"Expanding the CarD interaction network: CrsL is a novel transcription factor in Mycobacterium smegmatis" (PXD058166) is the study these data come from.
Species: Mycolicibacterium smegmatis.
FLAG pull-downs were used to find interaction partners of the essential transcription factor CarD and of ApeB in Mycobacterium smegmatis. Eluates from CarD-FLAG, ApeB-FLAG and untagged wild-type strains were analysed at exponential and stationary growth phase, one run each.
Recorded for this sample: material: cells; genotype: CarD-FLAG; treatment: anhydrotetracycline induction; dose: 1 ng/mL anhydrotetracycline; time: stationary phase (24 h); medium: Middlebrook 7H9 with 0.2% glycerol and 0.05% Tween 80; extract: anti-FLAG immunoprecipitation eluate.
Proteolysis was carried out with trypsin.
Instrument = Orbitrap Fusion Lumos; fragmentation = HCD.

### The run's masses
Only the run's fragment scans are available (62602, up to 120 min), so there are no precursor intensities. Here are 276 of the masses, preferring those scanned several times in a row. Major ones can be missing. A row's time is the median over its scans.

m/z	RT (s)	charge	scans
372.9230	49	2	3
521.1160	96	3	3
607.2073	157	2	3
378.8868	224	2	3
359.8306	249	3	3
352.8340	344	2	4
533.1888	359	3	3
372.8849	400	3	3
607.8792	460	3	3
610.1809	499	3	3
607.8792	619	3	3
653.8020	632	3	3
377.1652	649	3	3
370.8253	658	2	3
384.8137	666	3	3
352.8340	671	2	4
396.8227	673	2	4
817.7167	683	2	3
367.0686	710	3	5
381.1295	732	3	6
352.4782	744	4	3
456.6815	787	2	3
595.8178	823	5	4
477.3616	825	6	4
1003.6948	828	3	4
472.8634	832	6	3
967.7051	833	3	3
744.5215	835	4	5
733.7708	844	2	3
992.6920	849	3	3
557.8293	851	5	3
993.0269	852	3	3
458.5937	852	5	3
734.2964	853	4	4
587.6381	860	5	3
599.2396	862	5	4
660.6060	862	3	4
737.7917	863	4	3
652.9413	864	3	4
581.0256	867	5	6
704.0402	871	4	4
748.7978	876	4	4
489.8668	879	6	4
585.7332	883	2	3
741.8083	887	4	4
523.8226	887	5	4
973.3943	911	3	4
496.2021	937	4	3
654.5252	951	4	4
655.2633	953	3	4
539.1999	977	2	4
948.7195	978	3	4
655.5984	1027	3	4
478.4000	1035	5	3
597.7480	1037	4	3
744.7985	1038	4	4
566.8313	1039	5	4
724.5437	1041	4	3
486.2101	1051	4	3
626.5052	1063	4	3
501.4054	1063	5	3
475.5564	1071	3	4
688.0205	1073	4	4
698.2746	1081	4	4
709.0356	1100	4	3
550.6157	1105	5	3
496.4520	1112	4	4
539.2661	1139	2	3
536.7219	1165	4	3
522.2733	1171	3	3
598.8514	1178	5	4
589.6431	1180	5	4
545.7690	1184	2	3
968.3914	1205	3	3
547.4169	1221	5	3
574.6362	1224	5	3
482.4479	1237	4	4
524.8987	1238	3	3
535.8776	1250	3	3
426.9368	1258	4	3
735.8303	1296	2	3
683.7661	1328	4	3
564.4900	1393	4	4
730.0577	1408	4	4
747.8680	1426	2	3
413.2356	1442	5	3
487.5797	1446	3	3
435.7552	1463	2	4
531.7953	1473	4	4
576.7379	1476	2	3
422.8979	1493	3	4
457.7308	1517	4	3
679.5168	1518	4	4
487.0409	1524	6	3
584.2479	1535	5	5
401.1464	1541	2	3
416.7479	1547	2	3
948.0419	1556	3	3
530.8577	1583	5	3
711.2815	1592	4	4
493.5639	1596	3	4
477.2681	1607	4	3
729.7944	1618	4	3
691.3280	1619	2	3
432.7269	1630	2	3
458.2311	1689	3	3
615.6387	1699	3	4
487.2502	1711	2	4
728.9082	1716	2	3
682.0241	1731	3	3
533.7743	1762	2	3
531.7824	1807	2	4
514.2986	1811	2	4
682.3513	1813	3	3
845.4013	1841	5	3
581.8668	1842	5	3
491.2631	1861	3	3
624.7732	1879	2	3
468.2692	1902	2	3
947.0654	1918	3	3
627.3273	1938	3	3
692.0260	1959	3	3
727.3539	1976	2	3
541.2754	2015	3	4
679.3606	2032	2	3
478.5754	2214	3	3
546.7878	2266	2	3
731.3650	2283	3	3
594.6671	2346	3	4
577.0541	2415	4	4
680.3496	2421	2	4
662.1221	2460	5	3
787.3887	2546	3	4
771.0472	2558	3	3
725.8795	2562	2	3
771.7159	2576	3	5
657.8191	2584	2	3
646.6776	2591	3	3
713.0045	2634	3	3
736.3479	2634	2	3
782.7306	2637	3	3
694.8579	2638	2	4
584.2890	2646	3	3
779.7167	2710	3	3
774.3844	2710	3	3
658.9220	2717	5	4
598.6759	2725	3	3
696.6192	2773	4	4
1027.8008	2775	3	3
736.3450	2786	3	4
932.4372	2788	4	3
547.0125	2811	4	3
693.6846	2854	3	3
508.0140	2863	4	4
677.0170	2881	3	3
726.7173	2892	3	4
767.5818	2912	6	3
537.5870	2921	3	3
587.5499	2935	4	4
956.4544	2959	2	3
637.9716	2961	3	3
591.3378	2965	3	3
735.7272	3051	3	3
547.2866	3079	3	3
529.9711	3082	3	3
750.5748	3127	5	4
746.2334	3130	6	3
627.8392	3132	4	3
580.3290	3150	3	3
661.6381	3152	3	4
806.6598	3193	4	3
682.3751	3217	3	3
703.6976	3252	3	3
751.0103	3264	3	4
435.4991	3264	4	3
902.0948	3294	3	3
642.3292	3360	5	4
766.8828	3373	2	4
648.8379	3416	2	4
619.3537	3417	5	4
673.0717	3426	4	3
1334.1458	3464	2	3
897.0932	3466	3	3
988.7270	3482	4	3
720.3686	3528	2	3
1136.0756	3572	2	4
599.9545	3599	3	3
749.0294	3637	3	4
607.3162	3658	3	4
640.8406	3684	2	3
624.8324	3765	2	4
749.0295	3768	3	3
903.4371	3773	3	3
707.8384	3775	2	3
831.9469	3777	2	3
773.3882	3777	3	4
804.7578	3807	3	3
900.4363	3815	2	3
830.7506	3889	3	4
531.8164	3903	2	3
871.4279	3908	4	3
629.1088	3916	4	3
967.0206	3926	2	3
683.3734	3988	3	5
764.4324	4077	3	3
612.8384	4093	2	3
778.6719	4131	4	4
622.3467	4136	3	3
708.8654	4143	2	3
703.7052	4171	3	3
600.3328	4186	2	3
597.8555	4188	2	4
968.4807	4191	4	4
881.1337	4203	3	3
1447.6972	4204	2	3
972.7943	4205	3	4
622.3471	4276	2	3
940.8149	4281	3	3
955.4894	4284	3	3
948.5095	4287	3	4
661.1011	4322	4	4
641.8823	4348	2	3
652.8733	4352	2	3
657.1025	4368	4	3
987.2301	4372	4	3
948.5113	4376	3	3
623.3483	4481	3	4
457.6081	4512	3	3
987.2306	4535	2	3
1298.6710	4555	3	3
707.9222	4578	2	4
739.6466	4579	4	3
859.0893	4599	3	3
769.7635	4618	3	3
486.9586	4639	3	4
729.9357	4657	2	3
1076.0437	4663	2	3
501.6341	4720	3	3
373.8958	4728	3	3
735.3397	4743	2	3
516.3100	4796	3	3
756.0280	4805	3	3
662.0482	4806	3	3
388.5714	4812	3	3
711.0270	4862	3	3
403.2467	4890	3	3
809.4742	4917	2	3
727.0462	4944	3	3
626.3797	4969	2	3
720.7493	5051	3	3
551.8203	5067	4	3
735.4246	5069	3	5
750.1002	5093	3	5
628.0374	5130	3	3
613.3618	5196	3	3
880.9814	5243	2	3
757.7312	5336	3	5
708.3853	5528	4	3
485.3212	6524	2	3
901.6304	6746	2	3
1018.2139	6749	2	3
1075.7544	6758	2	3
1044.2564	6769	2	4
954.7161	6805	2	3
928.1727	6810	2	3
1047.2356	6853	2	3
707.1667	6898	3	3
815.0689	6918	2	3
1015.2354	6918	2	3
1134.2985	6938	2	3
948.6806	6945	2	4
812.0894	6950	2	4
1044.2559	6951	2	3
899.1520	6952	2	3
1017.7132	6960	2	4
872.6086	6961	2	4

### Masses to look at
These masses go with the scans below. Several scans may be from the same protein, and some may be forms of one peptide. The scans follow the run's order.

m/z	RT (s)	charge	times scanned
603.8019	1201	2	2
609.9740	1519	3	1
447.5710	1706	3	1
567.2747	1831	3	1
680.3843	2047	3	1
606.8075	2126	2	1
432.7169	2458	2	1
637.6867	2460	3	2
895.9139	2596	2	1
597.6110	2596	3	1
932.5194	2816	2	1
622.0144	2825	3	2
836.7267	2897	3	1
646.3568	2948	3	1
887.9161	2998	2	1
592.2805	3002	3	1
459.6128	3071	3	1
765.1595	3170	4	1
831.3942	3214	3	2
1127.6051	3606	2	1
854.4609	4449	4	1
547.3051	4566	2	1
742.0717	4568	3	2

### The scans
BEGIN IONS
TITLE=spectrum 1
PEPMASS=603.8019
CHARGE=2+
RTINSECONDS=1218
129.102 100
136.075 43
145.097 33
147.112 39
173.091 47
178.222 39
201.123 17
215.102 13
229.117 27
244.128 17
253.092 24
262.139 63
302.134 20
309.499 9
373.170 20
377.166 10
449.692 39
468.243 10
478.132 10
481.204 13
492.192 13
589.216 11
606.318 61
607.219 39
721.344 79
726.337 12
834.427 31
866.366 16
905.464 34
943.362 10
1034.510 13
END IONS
Candidate sequences:
1. TAEALDGSSVTR, 0.90
Fragment assignments:
ion	m/z
y7	721.344
y6	606.318
b2	173.091
y9	905.464
a2	145.097
y8	834.427
b3	302.134
b4	373.170
y10	1034.510
b5-H2O	468.243

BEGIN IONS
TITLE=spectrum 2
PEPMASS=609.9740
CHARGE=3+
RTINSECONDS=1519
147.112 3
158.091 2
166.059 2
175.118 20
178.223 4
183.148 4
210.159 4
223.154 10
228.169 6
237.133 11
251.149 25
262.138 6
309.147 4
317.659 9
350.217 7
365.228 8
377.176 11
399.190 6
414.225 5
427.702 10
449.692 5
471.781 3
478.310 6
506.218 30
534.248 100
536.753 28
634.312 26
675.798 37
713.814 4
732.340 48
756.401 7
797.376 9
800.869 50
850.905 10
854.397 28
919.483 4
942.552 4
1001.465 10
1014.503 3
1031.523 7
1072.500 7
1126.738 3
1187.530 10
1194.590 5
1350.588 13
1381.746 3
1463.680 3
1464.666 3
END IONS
Candidate sequences:
1. KVHLYDAFGYKESDR, 0.99
Fragment assignments:
ion	m/z
y13³⁺	534.248
y13²⁺	800.869
y12²⁺	732.340
y11²⁺	675.798
y4	506.218
y7	854.397
y9²⁺	536.753
y5	634.312
internal-HL	251.149
y1	175.118
y11	1350.588
y3	377.176
internal-VH	237.133
y7²⁺	427.702
internal-HL-CO	223.154
y8	1001.465
y10	1187.530
y5²⁺	317.659
y6	797.376
b3	365.228
internal-VHL	350.217
b9	1031.523
y9	1072.500
b6	756.401
b2	228.169
b4	478.310
y6²⁺	399.190
b7²⁺	414.225
b10	1194.590
y5-NH3²⁺	309.147
b2-H2O	210.159
y12	1463.680
b9-NH3	1014.503
y1-NH3	158.091

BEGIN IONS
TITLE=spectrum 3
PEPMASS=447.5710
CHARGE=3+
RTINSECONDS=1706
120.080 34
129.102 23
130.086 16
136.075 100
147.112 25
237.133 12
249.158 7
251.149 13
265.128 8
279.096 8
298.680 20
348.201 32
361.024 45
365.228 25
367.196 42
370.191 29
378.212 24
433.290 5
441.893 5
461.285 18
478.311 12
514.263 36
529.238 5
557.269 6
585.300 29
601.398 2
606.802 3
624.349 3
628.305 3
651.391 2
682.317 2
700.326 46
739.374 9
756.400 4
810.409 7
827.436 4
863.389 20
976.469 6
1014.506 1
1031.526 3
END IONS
Against scan 2, this peptide measures about 487.21 Da lighter. Recurring here: scan 2's b3, b4, b6 and b9. Shifted by that mass: scan 2's y7 to 367.196 (y3 here), y8 to 514.263 (y4 here), y9 to 585.300 (y5 here), y10 to 700.326 (y6 here), y11 to 863.389 (y7 here).
Candidate sequences:
1. KVHLYDAFGYK, 0.99
Fragment assignments:
ion	m/z
imm. Y	136.075
y6	700.326
y3	367.196
y4	514.263
imm. F	120.080
b3-NH3	348.201
y5	585.300
b6-NH3²⁺	370.191
y1	147.112
b3	365.228
y1-H2O	129.102
y7	863.389
b4-NH3	461.285
y1-NH3	130.086
internal-HL	251.149
b4	478.311
internal-VH	237.133
b6-NH3	739.374
internal-YD	279.096
b7-NH3	810.409
y9²⁺	557.269
y8	976.469
internal-HLYD	529.238
precursor-NH3³⁺	441.893
b7	827.436
b6	756.400
b9	1031.526
b5-NH3	624.349
y10²⁺	606.802
y6-H2O	682.317
b9-NH3	1014.506

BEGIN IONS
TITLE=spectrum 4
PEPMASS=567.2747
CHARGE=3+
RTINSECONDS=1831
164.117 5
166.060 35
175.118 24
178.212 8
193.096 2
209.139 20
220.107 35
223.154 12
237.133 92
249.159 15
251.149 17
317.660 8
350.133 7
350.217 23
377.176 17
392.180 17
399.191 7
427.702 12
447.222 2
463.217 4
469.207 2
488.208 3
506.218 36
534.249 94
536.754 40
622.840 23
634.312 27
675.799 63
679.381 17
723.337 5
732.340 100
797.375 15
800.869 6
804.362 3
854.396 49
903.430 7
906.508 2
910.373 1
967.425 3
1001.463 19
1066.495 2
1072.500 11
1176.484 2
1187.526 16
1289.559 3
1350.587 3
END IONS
Relative to scan 2, this peptide measures about 128.10 Da lighter. The peaks in common include scan 2's y9, y9²⁺, y10, y11, y11²⁺, y12²⁺, y13²⁺ and y13³⁺. Moved by the same mass: that scan's b3 to 237.133 (b2 here), b4 to 350.217 (b3 here), b9 to 903.430 (b8 here), b10 to 1066.495 (b9 here).
Candidate sequences:
1. VHLYDAFGYKESDR, 0.99
Fragment assignments:
ion	m/z
y12²⁺	732.340
y13³⁺	534.249
b2	237.133
y11²⁺	675.799
y7	854.396
y9²⁺	536.754
y4	506.218
y5	634.312
y1	175.118
b3	350.217
a2	209.139
y8	1001.463
internal-HL	251.149
y3	377.176
internal-LYD	392.180
y10	1187.526
y6	797.375
internal-HL-CO	223.154
y7²⁺	427.702
y9	1072.500
y5²⁺	317.660
y6²⁺	399.191
b8	903.430
internal-YDA	350.133
y13²⁺	800.869
y12-H2O²⁺	723.337
internal-LYDA	463.217
y11	1350.587
y4-H2O	488.208
b9	1066.495

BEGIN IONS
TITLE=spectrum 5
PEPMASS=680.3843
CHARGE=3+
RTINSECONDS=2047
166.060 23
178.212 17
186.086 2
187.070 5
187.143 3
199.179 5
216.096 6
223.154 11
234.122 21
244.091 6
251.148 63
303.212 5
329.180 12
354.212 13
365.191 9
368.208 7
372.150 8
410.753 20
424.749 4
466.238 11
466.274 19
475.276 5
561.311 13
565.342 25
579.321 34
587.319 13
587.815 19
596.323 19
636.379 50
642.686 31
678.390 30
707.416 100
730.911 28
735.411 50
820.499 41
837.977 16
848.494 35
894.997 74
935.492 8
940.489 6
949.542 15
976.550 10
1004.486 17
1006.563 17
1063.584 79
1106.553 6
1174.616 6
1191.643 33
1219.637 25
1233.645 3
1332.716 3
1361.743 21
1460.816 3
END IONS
Candidate sequences:
1. IHNTLVGIQGGEIAAVYRK, 0.99
Fragment assignments:
ion	m/z
y6	707.416
y10	1063.584
y17²⁺	894.997
b2	251.148
y5	636.379
b7	735.411
y7	820.499
b8	848.494
b5	579.321
y11	1191.643
y18³⁺	642.686
b6	678.390
y14²⁺	730.911
y4	565.342
b12	1219.637
y13	1361.743
y7²⁺	410.753
y11-NH3²⁺	587.815
y3	466.274
y11²⁺	596.323
y9	1006.563
y16²⁺	837.977
y8	949.542
y6²⁺	354.212
b5-H2O	561.311
y11-H2O²⁺	587.319
internal-NTL	329.180
b4	466.238
a2	223.154
b9	976.550
b3	365.191
internal-QGGE	372.150
b7²⁺	368.208
y11-NH3	1174.616
internal-GGE	244.091
internal-NT	216.096
internal-GE	187.070
y2	303.212
y8²⁺	475.276
b8²⁺	424.749
y14	1460.816
b13	1332.716
internal-QG	186.086

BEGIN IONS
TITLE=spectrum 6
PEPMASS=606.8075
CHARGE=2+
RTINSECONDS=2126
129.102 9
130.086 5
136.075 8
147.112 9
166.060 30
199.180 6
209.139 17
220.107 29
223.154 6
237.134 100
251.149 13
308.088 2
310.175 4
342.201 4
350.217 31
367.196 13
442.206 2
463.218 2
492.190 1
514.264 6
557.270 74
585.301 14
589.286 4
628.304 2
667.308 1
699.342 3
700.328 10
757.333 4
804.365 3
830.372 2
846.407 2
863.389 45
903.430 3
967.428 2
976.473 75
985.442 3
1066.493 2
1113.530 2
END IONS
Relative to scan 3, this peptide measures about 128.09 Da lighter. Shared peaks include scan 3's y1, y3, y4, y5, y6, y7, y8 and y9²⁺. Shifted by that mass: scan 3's b3 to 237.134 (b2 here), b4 to 350.217 (b3 here), b6 to 628.304 (b5 here), b7 to 699.342 (b6 here), b9 to 903.430 (b8 here).
Candidate sequences:
1. VHLYDAFGYK, 0.99
Fragment assignments:
ion	m/z
b2	237.134
y8	976.473
y9²⁺	557.270
y7	863.389
b3	350.217
a2	209.139
y5	585.301
internal-HL	251.149
y3	367.196
y6	700.328
y1-H2O	129.102
y1	147.112
imm. Y	136.075
internal-HL-CO	223.154
y4	514.264
y1-NH3	130.086
y2	310.175
b6	699.342
b8	903.430
b9	1066.493
b7	846.407
internal-LYDA	463.218
y9	1113.530
b5	628.304

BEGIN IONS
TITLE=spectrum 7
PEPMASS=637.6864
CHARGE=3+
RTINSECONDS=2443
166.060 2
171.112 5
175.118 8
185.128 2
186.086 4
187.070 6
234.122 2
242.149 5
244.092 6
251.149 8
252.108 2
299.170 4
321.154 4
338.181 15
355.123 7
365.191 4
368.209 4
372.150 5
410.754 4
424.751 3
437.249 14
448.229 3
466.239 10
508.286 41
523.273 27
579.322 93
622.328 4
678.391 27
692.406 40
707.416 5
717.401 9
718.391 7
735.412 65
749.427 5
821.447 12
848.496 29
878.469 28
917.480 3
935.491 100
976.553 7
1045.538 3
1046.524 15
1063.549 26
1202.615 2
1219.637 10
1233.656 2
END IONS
Against scan 5, this peptide measures about 128.09 Da lighter. Shared peaks include that scan's b5, b6, b7, b7²⁺, b8, b8²⁺, b9 and b12. Shifted by that mass: that scan's y2 to 175.118 (y1 here), y3 to 338.181 (y2 here), y4 to 437.249 (y3 here), y5 to 508.286 (y4 here), y7 to 692.406 (y6 here).
Candidate sequences:
1. IHNTLVGIQGGEIAAVYR, 0.99
Fragment assignments:
ion	m/z
y9	935.491
b5	579.322
b7	735.412
y4	508.286
y6	692.406
b8	848.496
y8	878.469
y10-H2O²⁺	523.273
b6	678.391
y10	1063.549
y10-NH3	1046.524
y2	338.181
y3	437.249
y7	821.447
b12	1219.637
b4	466.239
b7-H2O	717.401
b2	251.149
y1	175.118
b7-NH3	718.391
b9	976.553
internal-GE	187.070
internal-GGE	244.092
a7	707.416
internal-QGGE	372.150
internal-IQ	242.149
internal-GI	171.112
b7²⁺	368.209
internal-GIQ	299.170
b3	365.191
y2-NH3	321.154
internal-QG	186.086
b8²⁺	424.751
y10-H2O	1045.538
b4-H2O	448.229
y9-H2O	917.480
y12	1233.656
internal-HN	252.108
b12-NH3	1202.615
internal-IA	185.128

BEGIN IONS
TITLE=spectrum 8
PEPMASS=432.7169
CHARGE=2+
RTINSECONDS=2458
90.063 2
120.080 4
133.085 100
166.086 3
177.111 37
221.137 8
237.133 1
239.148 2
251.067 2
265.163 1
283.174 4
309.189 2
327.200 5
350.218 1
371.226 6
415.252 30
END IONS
Candidate sequences:
1. VHLYDAF, 0.50
Fragment assignments:
ion	m/z
imm. F	120.080
y1	166.086
b2	237.133
b3	350.218

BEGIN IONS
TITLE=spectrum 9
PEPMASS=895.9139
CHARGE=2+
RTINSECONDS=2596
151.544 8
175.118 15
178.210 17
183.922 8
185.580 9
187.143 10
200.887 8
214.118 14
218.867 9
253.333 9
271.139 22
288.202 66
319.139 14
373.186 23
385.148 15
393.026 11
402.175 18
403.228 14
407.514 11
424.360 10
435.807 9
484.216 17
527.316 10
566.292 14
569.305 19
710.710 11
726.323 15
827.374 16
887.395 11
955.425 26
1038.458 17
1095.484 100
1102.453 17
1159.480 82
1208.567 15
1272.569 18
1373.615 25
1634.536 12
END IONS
Candidate sequences:
1. VNGFTIGM[+15.9949]QTC[+57.0215]YDLR, 0.99
Fragment assignments:
ion	m/z
y9-CH4SO	1095.484
y9	1159.480
y2	288.202
y7	955.425
y11	1373.615
b3	271.139
y10	1272.569
y8-CH4SO	1038.458
y8	1102.453
y6	827.374
y1	175.118
y5	726.323
y10-CH4SO	1208.567
y3	403.228
b2	214.118
internal-NGF	319.139
y4	566.292
precursor-NH3²⁺	887.395

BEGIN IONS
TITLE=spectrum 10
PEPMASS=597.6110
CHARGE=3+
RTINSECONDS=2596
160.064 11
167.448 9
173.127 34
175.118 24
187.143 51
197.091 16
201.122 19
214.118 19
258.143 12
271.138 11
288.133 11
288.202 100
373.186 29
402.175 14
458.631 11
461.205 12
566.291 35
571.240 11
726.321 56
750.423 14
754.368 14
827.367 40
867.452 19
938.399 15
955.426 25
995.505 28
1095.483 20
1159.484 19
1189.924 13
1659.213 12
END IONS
The same neutral mass as scan 9, in a different charge state and at about the same time. Recurring here: scan 9's b3, y1, y2, y4, y5, y6, y7 and y9.
Candidate sequences:
1. VNGFTIGM[+15.9949]QTC[+57.0215]YDLR, 0.99
Fragment assignments:
ion	m/z
y2	288.202
y5	726.321
y6	827.367
y4	566.291
y7	955.426
y1	175.118
y9-CH4SO	1095.483
y9	1159.484
b2	214.118
b2-NH3	197.091
y7-NH3	938.399
b3	271.138
y9-H2O²⁺	571.240
Likely also present: SLGALDSLTYR/2 at m/z 598.32, with b2 201.122, b3 258.143, y6 754.368, y7 867.452, y9 995.505

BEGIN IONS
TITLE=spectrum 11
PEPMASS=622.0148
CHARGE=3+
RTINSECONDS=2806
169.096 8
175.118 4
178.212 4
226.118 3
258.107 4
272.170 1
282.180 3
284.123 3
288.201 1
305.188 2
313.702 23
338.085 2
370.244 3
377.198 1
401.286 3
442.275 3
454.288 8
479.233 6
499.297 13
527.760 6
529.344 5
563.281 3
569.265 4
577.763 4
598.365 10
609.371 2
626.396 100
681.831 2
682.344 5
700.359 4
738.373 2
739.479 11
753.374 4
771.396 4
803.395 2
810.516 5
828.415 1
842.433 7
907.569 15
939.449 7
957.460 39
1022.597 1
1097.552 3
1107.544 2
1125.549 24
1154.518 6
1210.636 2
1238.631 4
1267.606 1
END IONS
Candidate sequences:
1. ESDRVIAADPAIPQLLR, 0.99
Fragment assignments:
ion	m/z
y5	626.396
b9	957.460
b11	1125.549
y5²⁺	313.702
y8	907.569
y6	739.479
internal-PA	169.096
y8²⁺	454.288
b8	842.433
b9-H2O	939.449
b10²⁺	527.760
b9²⁺	479.233
y7	810.516
b6-H2O	682.344
y4	529.344
b7	771.396
internal-AAD	258.107
b6	700.359
y1	175.118
b12	1238.631
b5-H2O	569.265
y3	401.286
internal-ADP	284.123
b11²⁺	563.281
internal-PQ	226.118
y6²⁺	370.244
a11	1097.552
internal-PAI	282.180
y5-NH3	609.371
a12	1210.636
b11-H2O	1107.544
y5-NH3²⁺	305.188
b7-H2O²⁺	377.198
y2	288.201
y9	1022.597

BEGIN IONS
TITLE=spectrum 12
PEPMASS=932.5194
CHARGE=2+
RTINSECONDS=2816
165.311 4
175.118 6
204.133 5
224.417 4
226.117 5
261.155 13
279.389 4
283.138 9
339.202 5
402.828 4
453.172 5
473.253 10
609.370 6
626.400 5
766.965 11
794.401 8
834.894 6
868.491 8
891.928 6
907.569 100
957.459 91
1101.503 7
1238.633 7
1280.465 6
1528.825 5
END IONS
Same neutral mass as scan 11, at another charge and at about the same time. Shared peaks include that scan's b9, b12, y1, y5 and y8.
Candidate sequences:
1. ESDRVIAADPAIPQLLR, 0.90
Fragment assignments:
ion	m/z
y8	907.569
b9	957.459
y14²⁺	766.965
b12	1238.633
y5-NH3	609.370
y1	175.118
y5	626.400
internal-IPQ	339.202
internal-PQ	226.117
Likely also present: C[+57.0215]LKAPILSDSSC[+57.0215]KSAYPGQITSNM[+15.9949]FC[+57.0215]AGYLEGGK/4 at m/z 932.44, with y2 204.133, y3 261.155, b4 473.253, y8 794.401, y10 1101.503

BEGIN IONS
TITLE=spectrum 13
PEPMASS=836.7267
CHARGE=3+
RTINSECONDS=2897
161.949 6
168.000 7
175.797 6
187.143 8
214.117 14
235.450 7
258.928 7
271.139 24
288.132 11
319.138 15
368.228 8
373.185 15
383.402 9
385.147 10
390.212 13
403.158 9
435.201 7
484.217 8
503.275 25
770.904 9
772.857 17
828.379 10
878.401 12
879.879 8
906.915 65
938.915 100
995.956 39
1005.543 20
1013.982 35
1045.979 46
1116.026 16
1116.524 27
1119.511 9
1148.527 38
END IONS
Against scan 9, the neutral mass is about 717.35 Da heavier. The peaks in common include that scan's b2 and b3. Shifted by that mass: scan 9's y2 to 1005.543 (y8 here).
Candidate sequences:
1. VNGFTIGM[+15.9949]QTC[+57.0215]YDLRFPETSR, 0.90
Fragment assignments:
ion	m/z
y15²⁺	938.915
y15-CH4SO²⁺	906.915
y17²⁺	1045.979
y17-CH4SO²⁺	1013.982
y8²⁺	503.275
b3	271.139
y8	1005.543
y12²⁺	772.857
internal-NGF	319.138
b2	214.117
y13-NH3²⁺	828.379
y18²⁺	1119.511

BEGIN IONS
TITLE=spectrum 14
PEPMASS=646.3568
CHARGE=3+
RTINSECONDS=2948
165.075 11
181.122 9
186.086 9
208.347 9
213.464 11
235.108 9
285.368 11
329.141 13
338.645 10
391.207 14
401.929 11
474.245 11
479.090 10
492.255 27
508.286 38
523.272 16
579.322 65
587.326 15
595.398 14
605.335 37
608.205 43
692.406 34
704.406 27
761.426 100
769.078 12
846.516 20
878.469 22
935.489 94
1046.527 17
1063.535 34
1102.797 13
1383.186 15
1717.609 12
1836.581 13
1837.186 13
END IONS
Compared with scan 7, the neutral mass is about 26.01 Da heavier. The peaks in common include that scan's y4, y6, y8 and y9. Shifted by that mass: that scan's b3 to 391.207, b4 to 492.255, b5 to 605.335, b6 to 704.406, b7 to 761.426.
Candidate sequences:
1. [+26.0157]-IHNTLVGIQGGEIAAVYR, 0.90
Fragment assignments:
ion	m/z
b7	761.426
y9	935.489
y5	579.322
y4	508.286
b5	605.335
y6	692.406
b6	704.406
b4	492.255
y8	878.469
y10-NH3	1046.527
y10-H2O²⁺	523.272
b5-H2O	587.326
b3	391.207
b4-H2O	474.245
internal-QG	186.086

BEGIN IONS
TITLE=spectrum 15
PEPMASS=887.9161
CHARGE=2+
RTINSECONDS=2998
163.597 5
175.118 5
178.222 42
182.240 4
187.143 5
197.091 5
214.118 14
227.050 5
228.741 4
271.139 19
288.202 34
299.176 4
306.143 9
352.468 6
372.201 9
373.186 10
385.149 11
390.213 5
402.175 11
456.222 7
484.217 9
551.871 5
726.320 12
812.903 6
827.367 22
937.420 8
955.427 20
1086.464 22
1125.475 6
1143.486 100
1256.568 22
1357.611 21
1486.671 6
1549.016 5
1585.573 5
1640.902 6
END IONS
Compared with scan 10, the neutral mass is about 15.99 Da lighter. Recurring here: that scan's b2, b3, y1, y2, y5, y6 and y7. Shifted by that mass: scan 10's y9 to 1143.486.
Candidate sequences:
1. VNGFTIGMQTC[+57.0215]YDLR, 0.99
Fragment assignments:
ion	m/z
y9	1143.486
y2	288.202
y10	1256.568
y6	827.367
y8	1086.464
y11	1357.611
y7	955.427
b3	271.139
b2	214.118
y5	726.320
internal-GFT	306.143
y7-H2O	937.420
y9-H2O	1125.475
y12-H2O	1486.671
y1	175.118
b2-NH3	197.091

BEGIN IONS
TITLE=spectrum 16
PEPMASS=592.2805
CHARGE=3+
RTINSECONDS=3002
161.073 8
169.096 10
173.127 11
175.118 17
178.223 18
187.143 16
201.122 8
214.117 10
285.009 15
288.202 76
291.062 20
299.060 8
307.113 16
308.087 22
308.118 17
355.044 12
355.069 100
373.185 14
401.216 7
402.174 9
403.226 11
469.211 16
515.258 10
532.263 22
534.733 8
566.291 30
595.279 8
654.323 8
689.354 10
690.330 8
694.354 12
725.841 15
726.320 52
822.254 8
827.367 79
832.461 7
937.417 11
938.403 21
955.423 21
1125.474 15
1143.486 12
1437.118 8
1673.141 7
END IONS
Same neutral mass as scan 15, at another charge and at about the same time. Shared peaks include scan 15's b2, y1, y2, y5, y6, y7 and y9.
Candidate sequences:
1. VNGFTIGMQTC[+57.0215]YDLR, 0.99
Fragment assignments:
ion	m/z
y6	827.367
y2	288.202
y5	726.320
y4	566.291
y7-NH3	938.403
y7	955.423
y1	175.118
y7-H2O²⁺	469.211
y9-H2O	1125.474
y9	1143.486
y7-H2O	937.417
y3	403.226
b2	214.117
b7	689.354
y8-H2O²⁺	534.733

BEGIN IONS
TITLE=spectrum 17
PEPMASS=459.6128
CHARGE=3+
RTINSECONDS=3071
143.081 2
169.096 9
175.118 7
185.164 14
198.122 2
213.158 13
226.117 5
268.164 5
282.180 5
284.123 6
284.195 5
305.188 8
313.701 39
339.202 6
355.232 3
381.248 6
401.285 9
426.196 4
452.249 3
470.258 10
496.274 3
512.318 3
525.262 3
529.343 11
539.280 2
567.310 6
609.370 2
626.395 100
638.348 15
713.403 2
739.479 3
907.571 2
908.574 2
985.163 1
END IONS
Compared with scan 11, this peptide measures about 487.21 Da lighter. The peaks in common include scan 11's y1, y3, y4, y5, y5²⁺, y6 and y8. Moved by the same mass: scan 11's b6 to 213.158 (b2 here), b7 to 284.195 (b3 here), b8 to 355.232 (b4 here), b9 to 470.258 (b5 here), b11 to 638.348 (b7 here).
Candidate sequences:
1. VIAADPAIPQLLR, 0.99
Fragment assignments:
ion	m/z
y5	626.395
y5²⁺	313.701
b7	638.348
a2	185.164
b2	213.158
y4	529.343
b5	470.258
internal-PA	169.096
y3	401.285
y5-NH3²⁺	305.188
y1	175.118
internal-ADP	284.123
internal-IPQ	339.202
b6	567.310
internal-PQ	226.117
b3	284.195
internal-PAI	282.180
y4-NH3	512.318
y6	739.479
b4	355.232
b5-H2O	452.249
y8 M+1	908.574
y8	907.571
internal-PQ-CO	198.122
y5-NH3	609.370
internal-AA	143.081

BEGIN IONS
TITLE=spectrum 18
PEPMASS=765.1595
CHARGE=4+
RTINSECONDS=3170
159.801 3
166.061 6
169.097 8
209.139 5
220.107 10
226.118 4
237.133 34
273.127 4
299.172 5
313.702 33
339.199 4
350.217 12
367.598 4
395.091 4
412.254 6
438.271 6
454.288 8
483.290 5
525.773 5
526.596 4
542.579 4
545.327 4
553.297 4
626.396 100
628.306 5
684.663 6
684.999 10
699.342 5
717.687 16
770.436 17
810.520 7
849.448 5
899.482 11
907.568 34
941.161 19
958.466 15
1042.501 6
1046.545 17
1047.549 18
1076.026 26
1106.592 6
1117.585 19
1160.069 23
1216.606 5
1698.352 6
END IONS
Relative to scan 11, this peptide measures about 1193.59 Da heavier. Recurring here: scan 11's y5, y5²⁺, y7, y8 and y8²⁺. Shifted by that mass, divided by the ion's charge: scan 11's b9²⁺ to 1076.026 (b19²⁺ here), b11²⁺ to 1160.069 (b21²⁺ here).
Candidate sequences:
1. VHLYDAFGYKESDRVIAADPAIPQLLR, 0.90
Fragment assignments:
ion	m/z
y5	626.396
b2	237.133
y8	907.568
y5²⁺	313.702
b19²⁺	1076.026
b21²⁺	1160.069
y25³⁺	941.161
b19³⁺	717.687
b3	350.217
internal-PA	169.097
y8²⁺	454.288
y7	810.520
b22²⁺	1216.606
b5	628.306
a2	209.139
b6	699.342
internal-IPQ	339.199
internal-PQ	226.118
Likely also present: LGIQAFEPQLVEGK/2 at m/z 764.92, with b4 412.254, b5 483.290, y5 545.327, y7 770.436, y8 899.482, y9 1046.545, y10 1117.585

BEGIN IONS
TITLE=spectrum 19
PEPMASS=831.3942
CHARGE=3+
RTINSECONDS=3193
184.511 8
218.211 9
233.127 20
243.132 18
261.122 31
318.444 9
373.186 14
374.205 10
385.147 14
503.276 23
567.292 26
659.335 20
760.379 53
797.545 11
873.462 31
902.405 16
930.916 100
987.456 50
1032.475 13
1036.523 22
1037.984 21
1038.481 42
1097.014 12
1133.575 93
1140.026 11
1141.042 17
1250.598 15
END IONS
Against scan 13, the neutral mass is about 16.00 Da lighter. Shared peaks include that scan's y8²⁺. Moved by the same mass, divided by the ion's charge: that scan's y15²⁺ to 930.916, y17²⁺ to 1037.984.
Candidate sequences:
1. VNGFTIGMQTC[+57.0215]YDLRFPETSR, 0.90
Fragment assignments:
ion	m/z
y15²⁺	930.916
y16²⁺	987.456
y17²⁺ M+1	1038.481
y8²⁺	503.276
y17²⁺	1037.984
y14²⁺	902.405
b10-NH3	1032.475
y19²⁺	1140.026
Likely also present: IELSSAQSTDVNLPYITADATGPK/3 at m/z 831.09, with b2 243.132, y7 659.335, y8 760.379, y9 873.462, y10 1036.523, y11 1133.575

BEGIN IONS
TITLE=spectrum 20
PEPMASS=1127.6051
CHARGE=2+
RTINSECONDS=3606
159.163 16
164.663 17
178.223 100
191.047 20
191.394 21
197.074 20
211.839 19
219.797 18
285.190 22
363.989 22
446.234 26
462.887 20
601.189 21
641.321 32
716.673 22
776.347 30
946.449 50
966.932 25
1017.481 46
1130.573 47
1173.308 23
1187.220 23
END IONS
Candidate sequences:
1. LAQAGAELGLTVIAGINESAGNGK, 0.90
Fragment assignments:
ion	m/z
y10	946.449
y12	1130.573
y11	1017.481
b7	641.321
y8	776.347
y5	446.234
a3	285.190

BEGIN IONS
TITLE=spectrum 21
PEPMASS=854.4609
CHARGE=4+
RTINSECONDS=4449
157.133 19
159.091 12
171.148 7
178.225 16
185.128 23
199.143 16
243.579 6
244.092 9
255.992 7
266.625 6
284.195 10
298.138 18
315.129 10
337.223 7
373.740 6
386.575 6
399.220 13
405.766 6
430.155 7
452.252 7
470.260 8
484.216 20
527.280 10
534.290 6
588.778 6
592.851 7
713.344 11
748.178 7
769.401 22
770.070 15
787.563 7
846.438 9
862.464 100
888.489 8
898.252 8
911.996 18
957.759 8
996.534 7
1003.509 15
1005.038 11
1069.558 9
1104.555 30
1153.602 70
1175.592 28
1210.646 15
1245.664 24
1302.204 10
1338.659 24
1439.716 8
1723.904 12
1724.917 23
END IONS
Candidate sequences:
1. ALVDAGADVIALPAEWVPGPLKEYHWNTLLR, 0.90
Fragment assignments:
ion	m/z
y14²⁺	862.464
y19²⁺	1153.602
y21²⁺	1245.664
b2	185.128
y19³⁺	769.401
internal-PAEW	484.216
a2	157.133
internal-PAE	298.138
y15²⁺	911.996
b4	399.220
imm. W	159.091
y16²⁺	1005.038
b8	713.344
b3	284.195
b6	527.280
y22²⁺	1302.204
internal-DAGA	315.129
y17²⁺	1069.558
internal-DAG	244.092
b5	470.260
b11	996.534
b5-H2O	452.252
internal-LKEY	534.290

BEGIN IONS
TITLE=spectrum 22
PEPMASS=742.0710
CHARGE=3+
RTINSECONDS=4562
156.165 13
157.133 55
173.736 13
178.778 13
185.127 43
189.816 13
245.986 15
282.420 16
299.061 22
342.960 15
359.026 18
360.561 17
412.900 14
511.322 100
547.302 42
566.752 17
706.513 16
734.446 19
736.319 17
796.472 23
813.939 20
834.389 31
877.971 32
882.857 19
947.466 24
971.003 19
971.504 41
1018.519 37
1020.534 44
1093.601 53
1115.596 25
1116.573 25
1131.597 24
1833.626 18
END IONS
Candidate sequences:
1. ALVDAGADVIALPAEWVPGPLK with a sodium ion in place of a proton (+21.982 Da); the site is not settled, 0.40
Fragment assignments:
ion	m/z
y5	511.322
a2	157.133
y10	1093.601
y20²⁺	1020.534
b2	185.127
y10²⁺	547.302
y19²⁺ M+1	971.504
b11	1018.519
y17²⁺	877.971
b9	834.389
b10	947.466
b12	1131.597
y7	796.472
y15²⁺	813.939
y19²⁺	971.003

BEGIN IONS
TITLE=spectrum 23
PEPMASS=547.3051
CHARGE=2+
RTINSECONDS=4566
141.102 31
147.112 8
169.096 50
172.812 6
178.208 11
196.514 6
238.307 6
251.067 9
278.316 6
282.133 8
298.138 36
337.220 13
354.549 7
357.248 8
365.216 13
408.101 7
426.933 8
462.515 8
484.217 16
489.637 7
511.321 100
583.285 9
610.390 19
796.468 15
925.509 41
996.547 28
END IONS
Candidate sequences:
1. PAEWVPGPLK, 0.99
Fragment assignments:
ion	m/z
y5	511.321
b2	169.096
y8	925.509
b3	298.138
a2	141.102
y9	996.547
y6	610.390
b4	484.217
y7	796.468
internal-PGPL	365.216
b5	583.285
y3	357.248
y1	147.112

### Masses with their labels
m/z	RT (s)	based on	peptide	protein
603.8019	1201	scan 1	TAEALDGSSVTR	Nitrilase/cyanide hydratase and apolipoprotein N-acyltransferase (A0QXL6)
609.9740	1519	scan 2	KVHLYDAFGYKESDR	Nitrilase/cyanide hydratase and apolipoprotein N-acyltransferase (A0QXL6)
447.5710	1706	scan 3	KVHLYDAFGYK	Nitrilase/cyanide hydratase and apolipoprotein N-acyltransferase (A0QXL6)
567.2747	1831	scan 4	VHLYDAFGYKESDR	Nitrilase/cyanide hydratase and apolipoprotein N-acyltransferase (A0QXL6)
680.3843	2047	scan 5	IHNTLVGIQGGEIAAVYRK	Nitrilase/cyanide hydratase and apolipoprotein N-acyltransferase (A0QXL6)
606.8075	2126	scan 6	VHLYDAFGYK	Nitrilase/cyanide hydratase and apolipoprotein N-acyltransferase (A0QXL6)
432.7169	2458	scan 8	VHLYDAF (only a guess)	Nitrilase/cyanide hydratase and apolipoprotein N-acyltransferase (A0QXL6), if the peptide is right
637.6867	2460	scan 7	IHNTLVGIQGGEIAAVYR	Nitrilase/cyanide hydratase and apolipoprotein N-acyltransferase (A0QXL6)
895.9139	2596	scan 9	VNGFTIGM[+15.9949]QTC[+57.0215]YDLR	Nitrilase/cyanide hydratase and apolipoprotein N-acyltransferase (A0QXL6)
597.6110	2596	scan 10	VNGFTIGM[+15.9949]QTC[+57.0215]YDLR	Nitrilase/cyanide hydratase and apolipoprotein N-acyltransferase (A0QXL6)
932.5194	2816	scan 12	ESDRVIAADPAIPQLLR	Nitrilase/cyanide hydratase and apolipoprotein N-acyltransferase (A0QXL6)
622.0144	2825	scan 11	ESDRVIAADPAIPQLLR	Nitrilase/cyanide hydratase and apolipoprotein N-acyltransferase (A0QXL6)
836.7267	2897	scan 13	VNGFTIGM[+15.9949]QTC[+57.0215]YDLRFPETSR	Nitrilase/cyanide hydratase and apolipoprotein N-acyltransferase (A0QXL6)
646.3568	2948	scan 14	[+26.0157]-IHNTLVGIQGGEIAAVYR	Nitrilase/cyanide hydratase and apolipoprotein N-acyltransferase (A0QXL6)
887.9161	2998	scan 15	VNGFTIGMQTC[+57.0215]YDLR	Nitrilase/cyanide hydratase and apolipoprotein N-acyltransferase (A0QXL6)
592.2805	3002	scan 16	VNGFTIGMQTC[+57.0215]YDLR	Nitrilase/cyanide hydratase and apolipoprotein N-acyltransferase (A0QXL6)
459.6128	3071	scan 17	VIAADPAIPQLLR	Nitrilase/cyanide hydratase and apolipoprotein N-acyltransferase (A0QXL6)
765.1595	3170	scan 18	VHLYDAFGYKESDRVIAADPAIPQLLR	Nitrilase/cyanide hydratase and apolipoprotein N-acyltransferase (A0QXL6)
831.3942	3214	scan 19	VNGFTIGMQTC[+57.0215]YDLRFPETSR	Nitrilase/cyanide hydratase and apolipoprotein N-acyltransferase (A0QXL6)
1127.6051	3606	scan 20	LAQAGAELGLTVIAGINESAGNGK	Nitrilase/cyanide hydratase and apolipoprotein N-acyltransferase (A0QXL6)
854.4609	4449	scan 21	ALVDAGADVIALPAEWVPGPLKEYHWNTLLR	Nitrilase/cyanide hydratase and apolipoprotein N-acyltransferase (A0QXL6)
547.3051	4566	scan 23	PAEWVPGPLK	Nitrilase/cyanide hydratase and apolipoprotein N-acyltransferase (A0QXL6)
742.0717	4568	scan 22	ALVDAGADVIALPAEWVPGPLK with a sodium ion in place of a proton (+21.982 Da) (unlocalised) (only a guess)	Nitrilase/cyanide hydratase and apolipoprotein N-acyltransferase (A0QXL6), if the peptide is right

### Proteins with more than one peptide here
- Scans 1, 2, 3, 4, 5, 6, 7, 9, 10, 11, 12, 13, 14, 15, 16, 17, 18, 19, 20, 21 and 23: 15 peptides of Nitrilase/cyanide hydratase and apolipoprotein N-acyltransferase (MSMEG_3347, A0QXL6). These scans cover residues 58-191 of its 265 residues. Scans 8 and 22 may belong here too.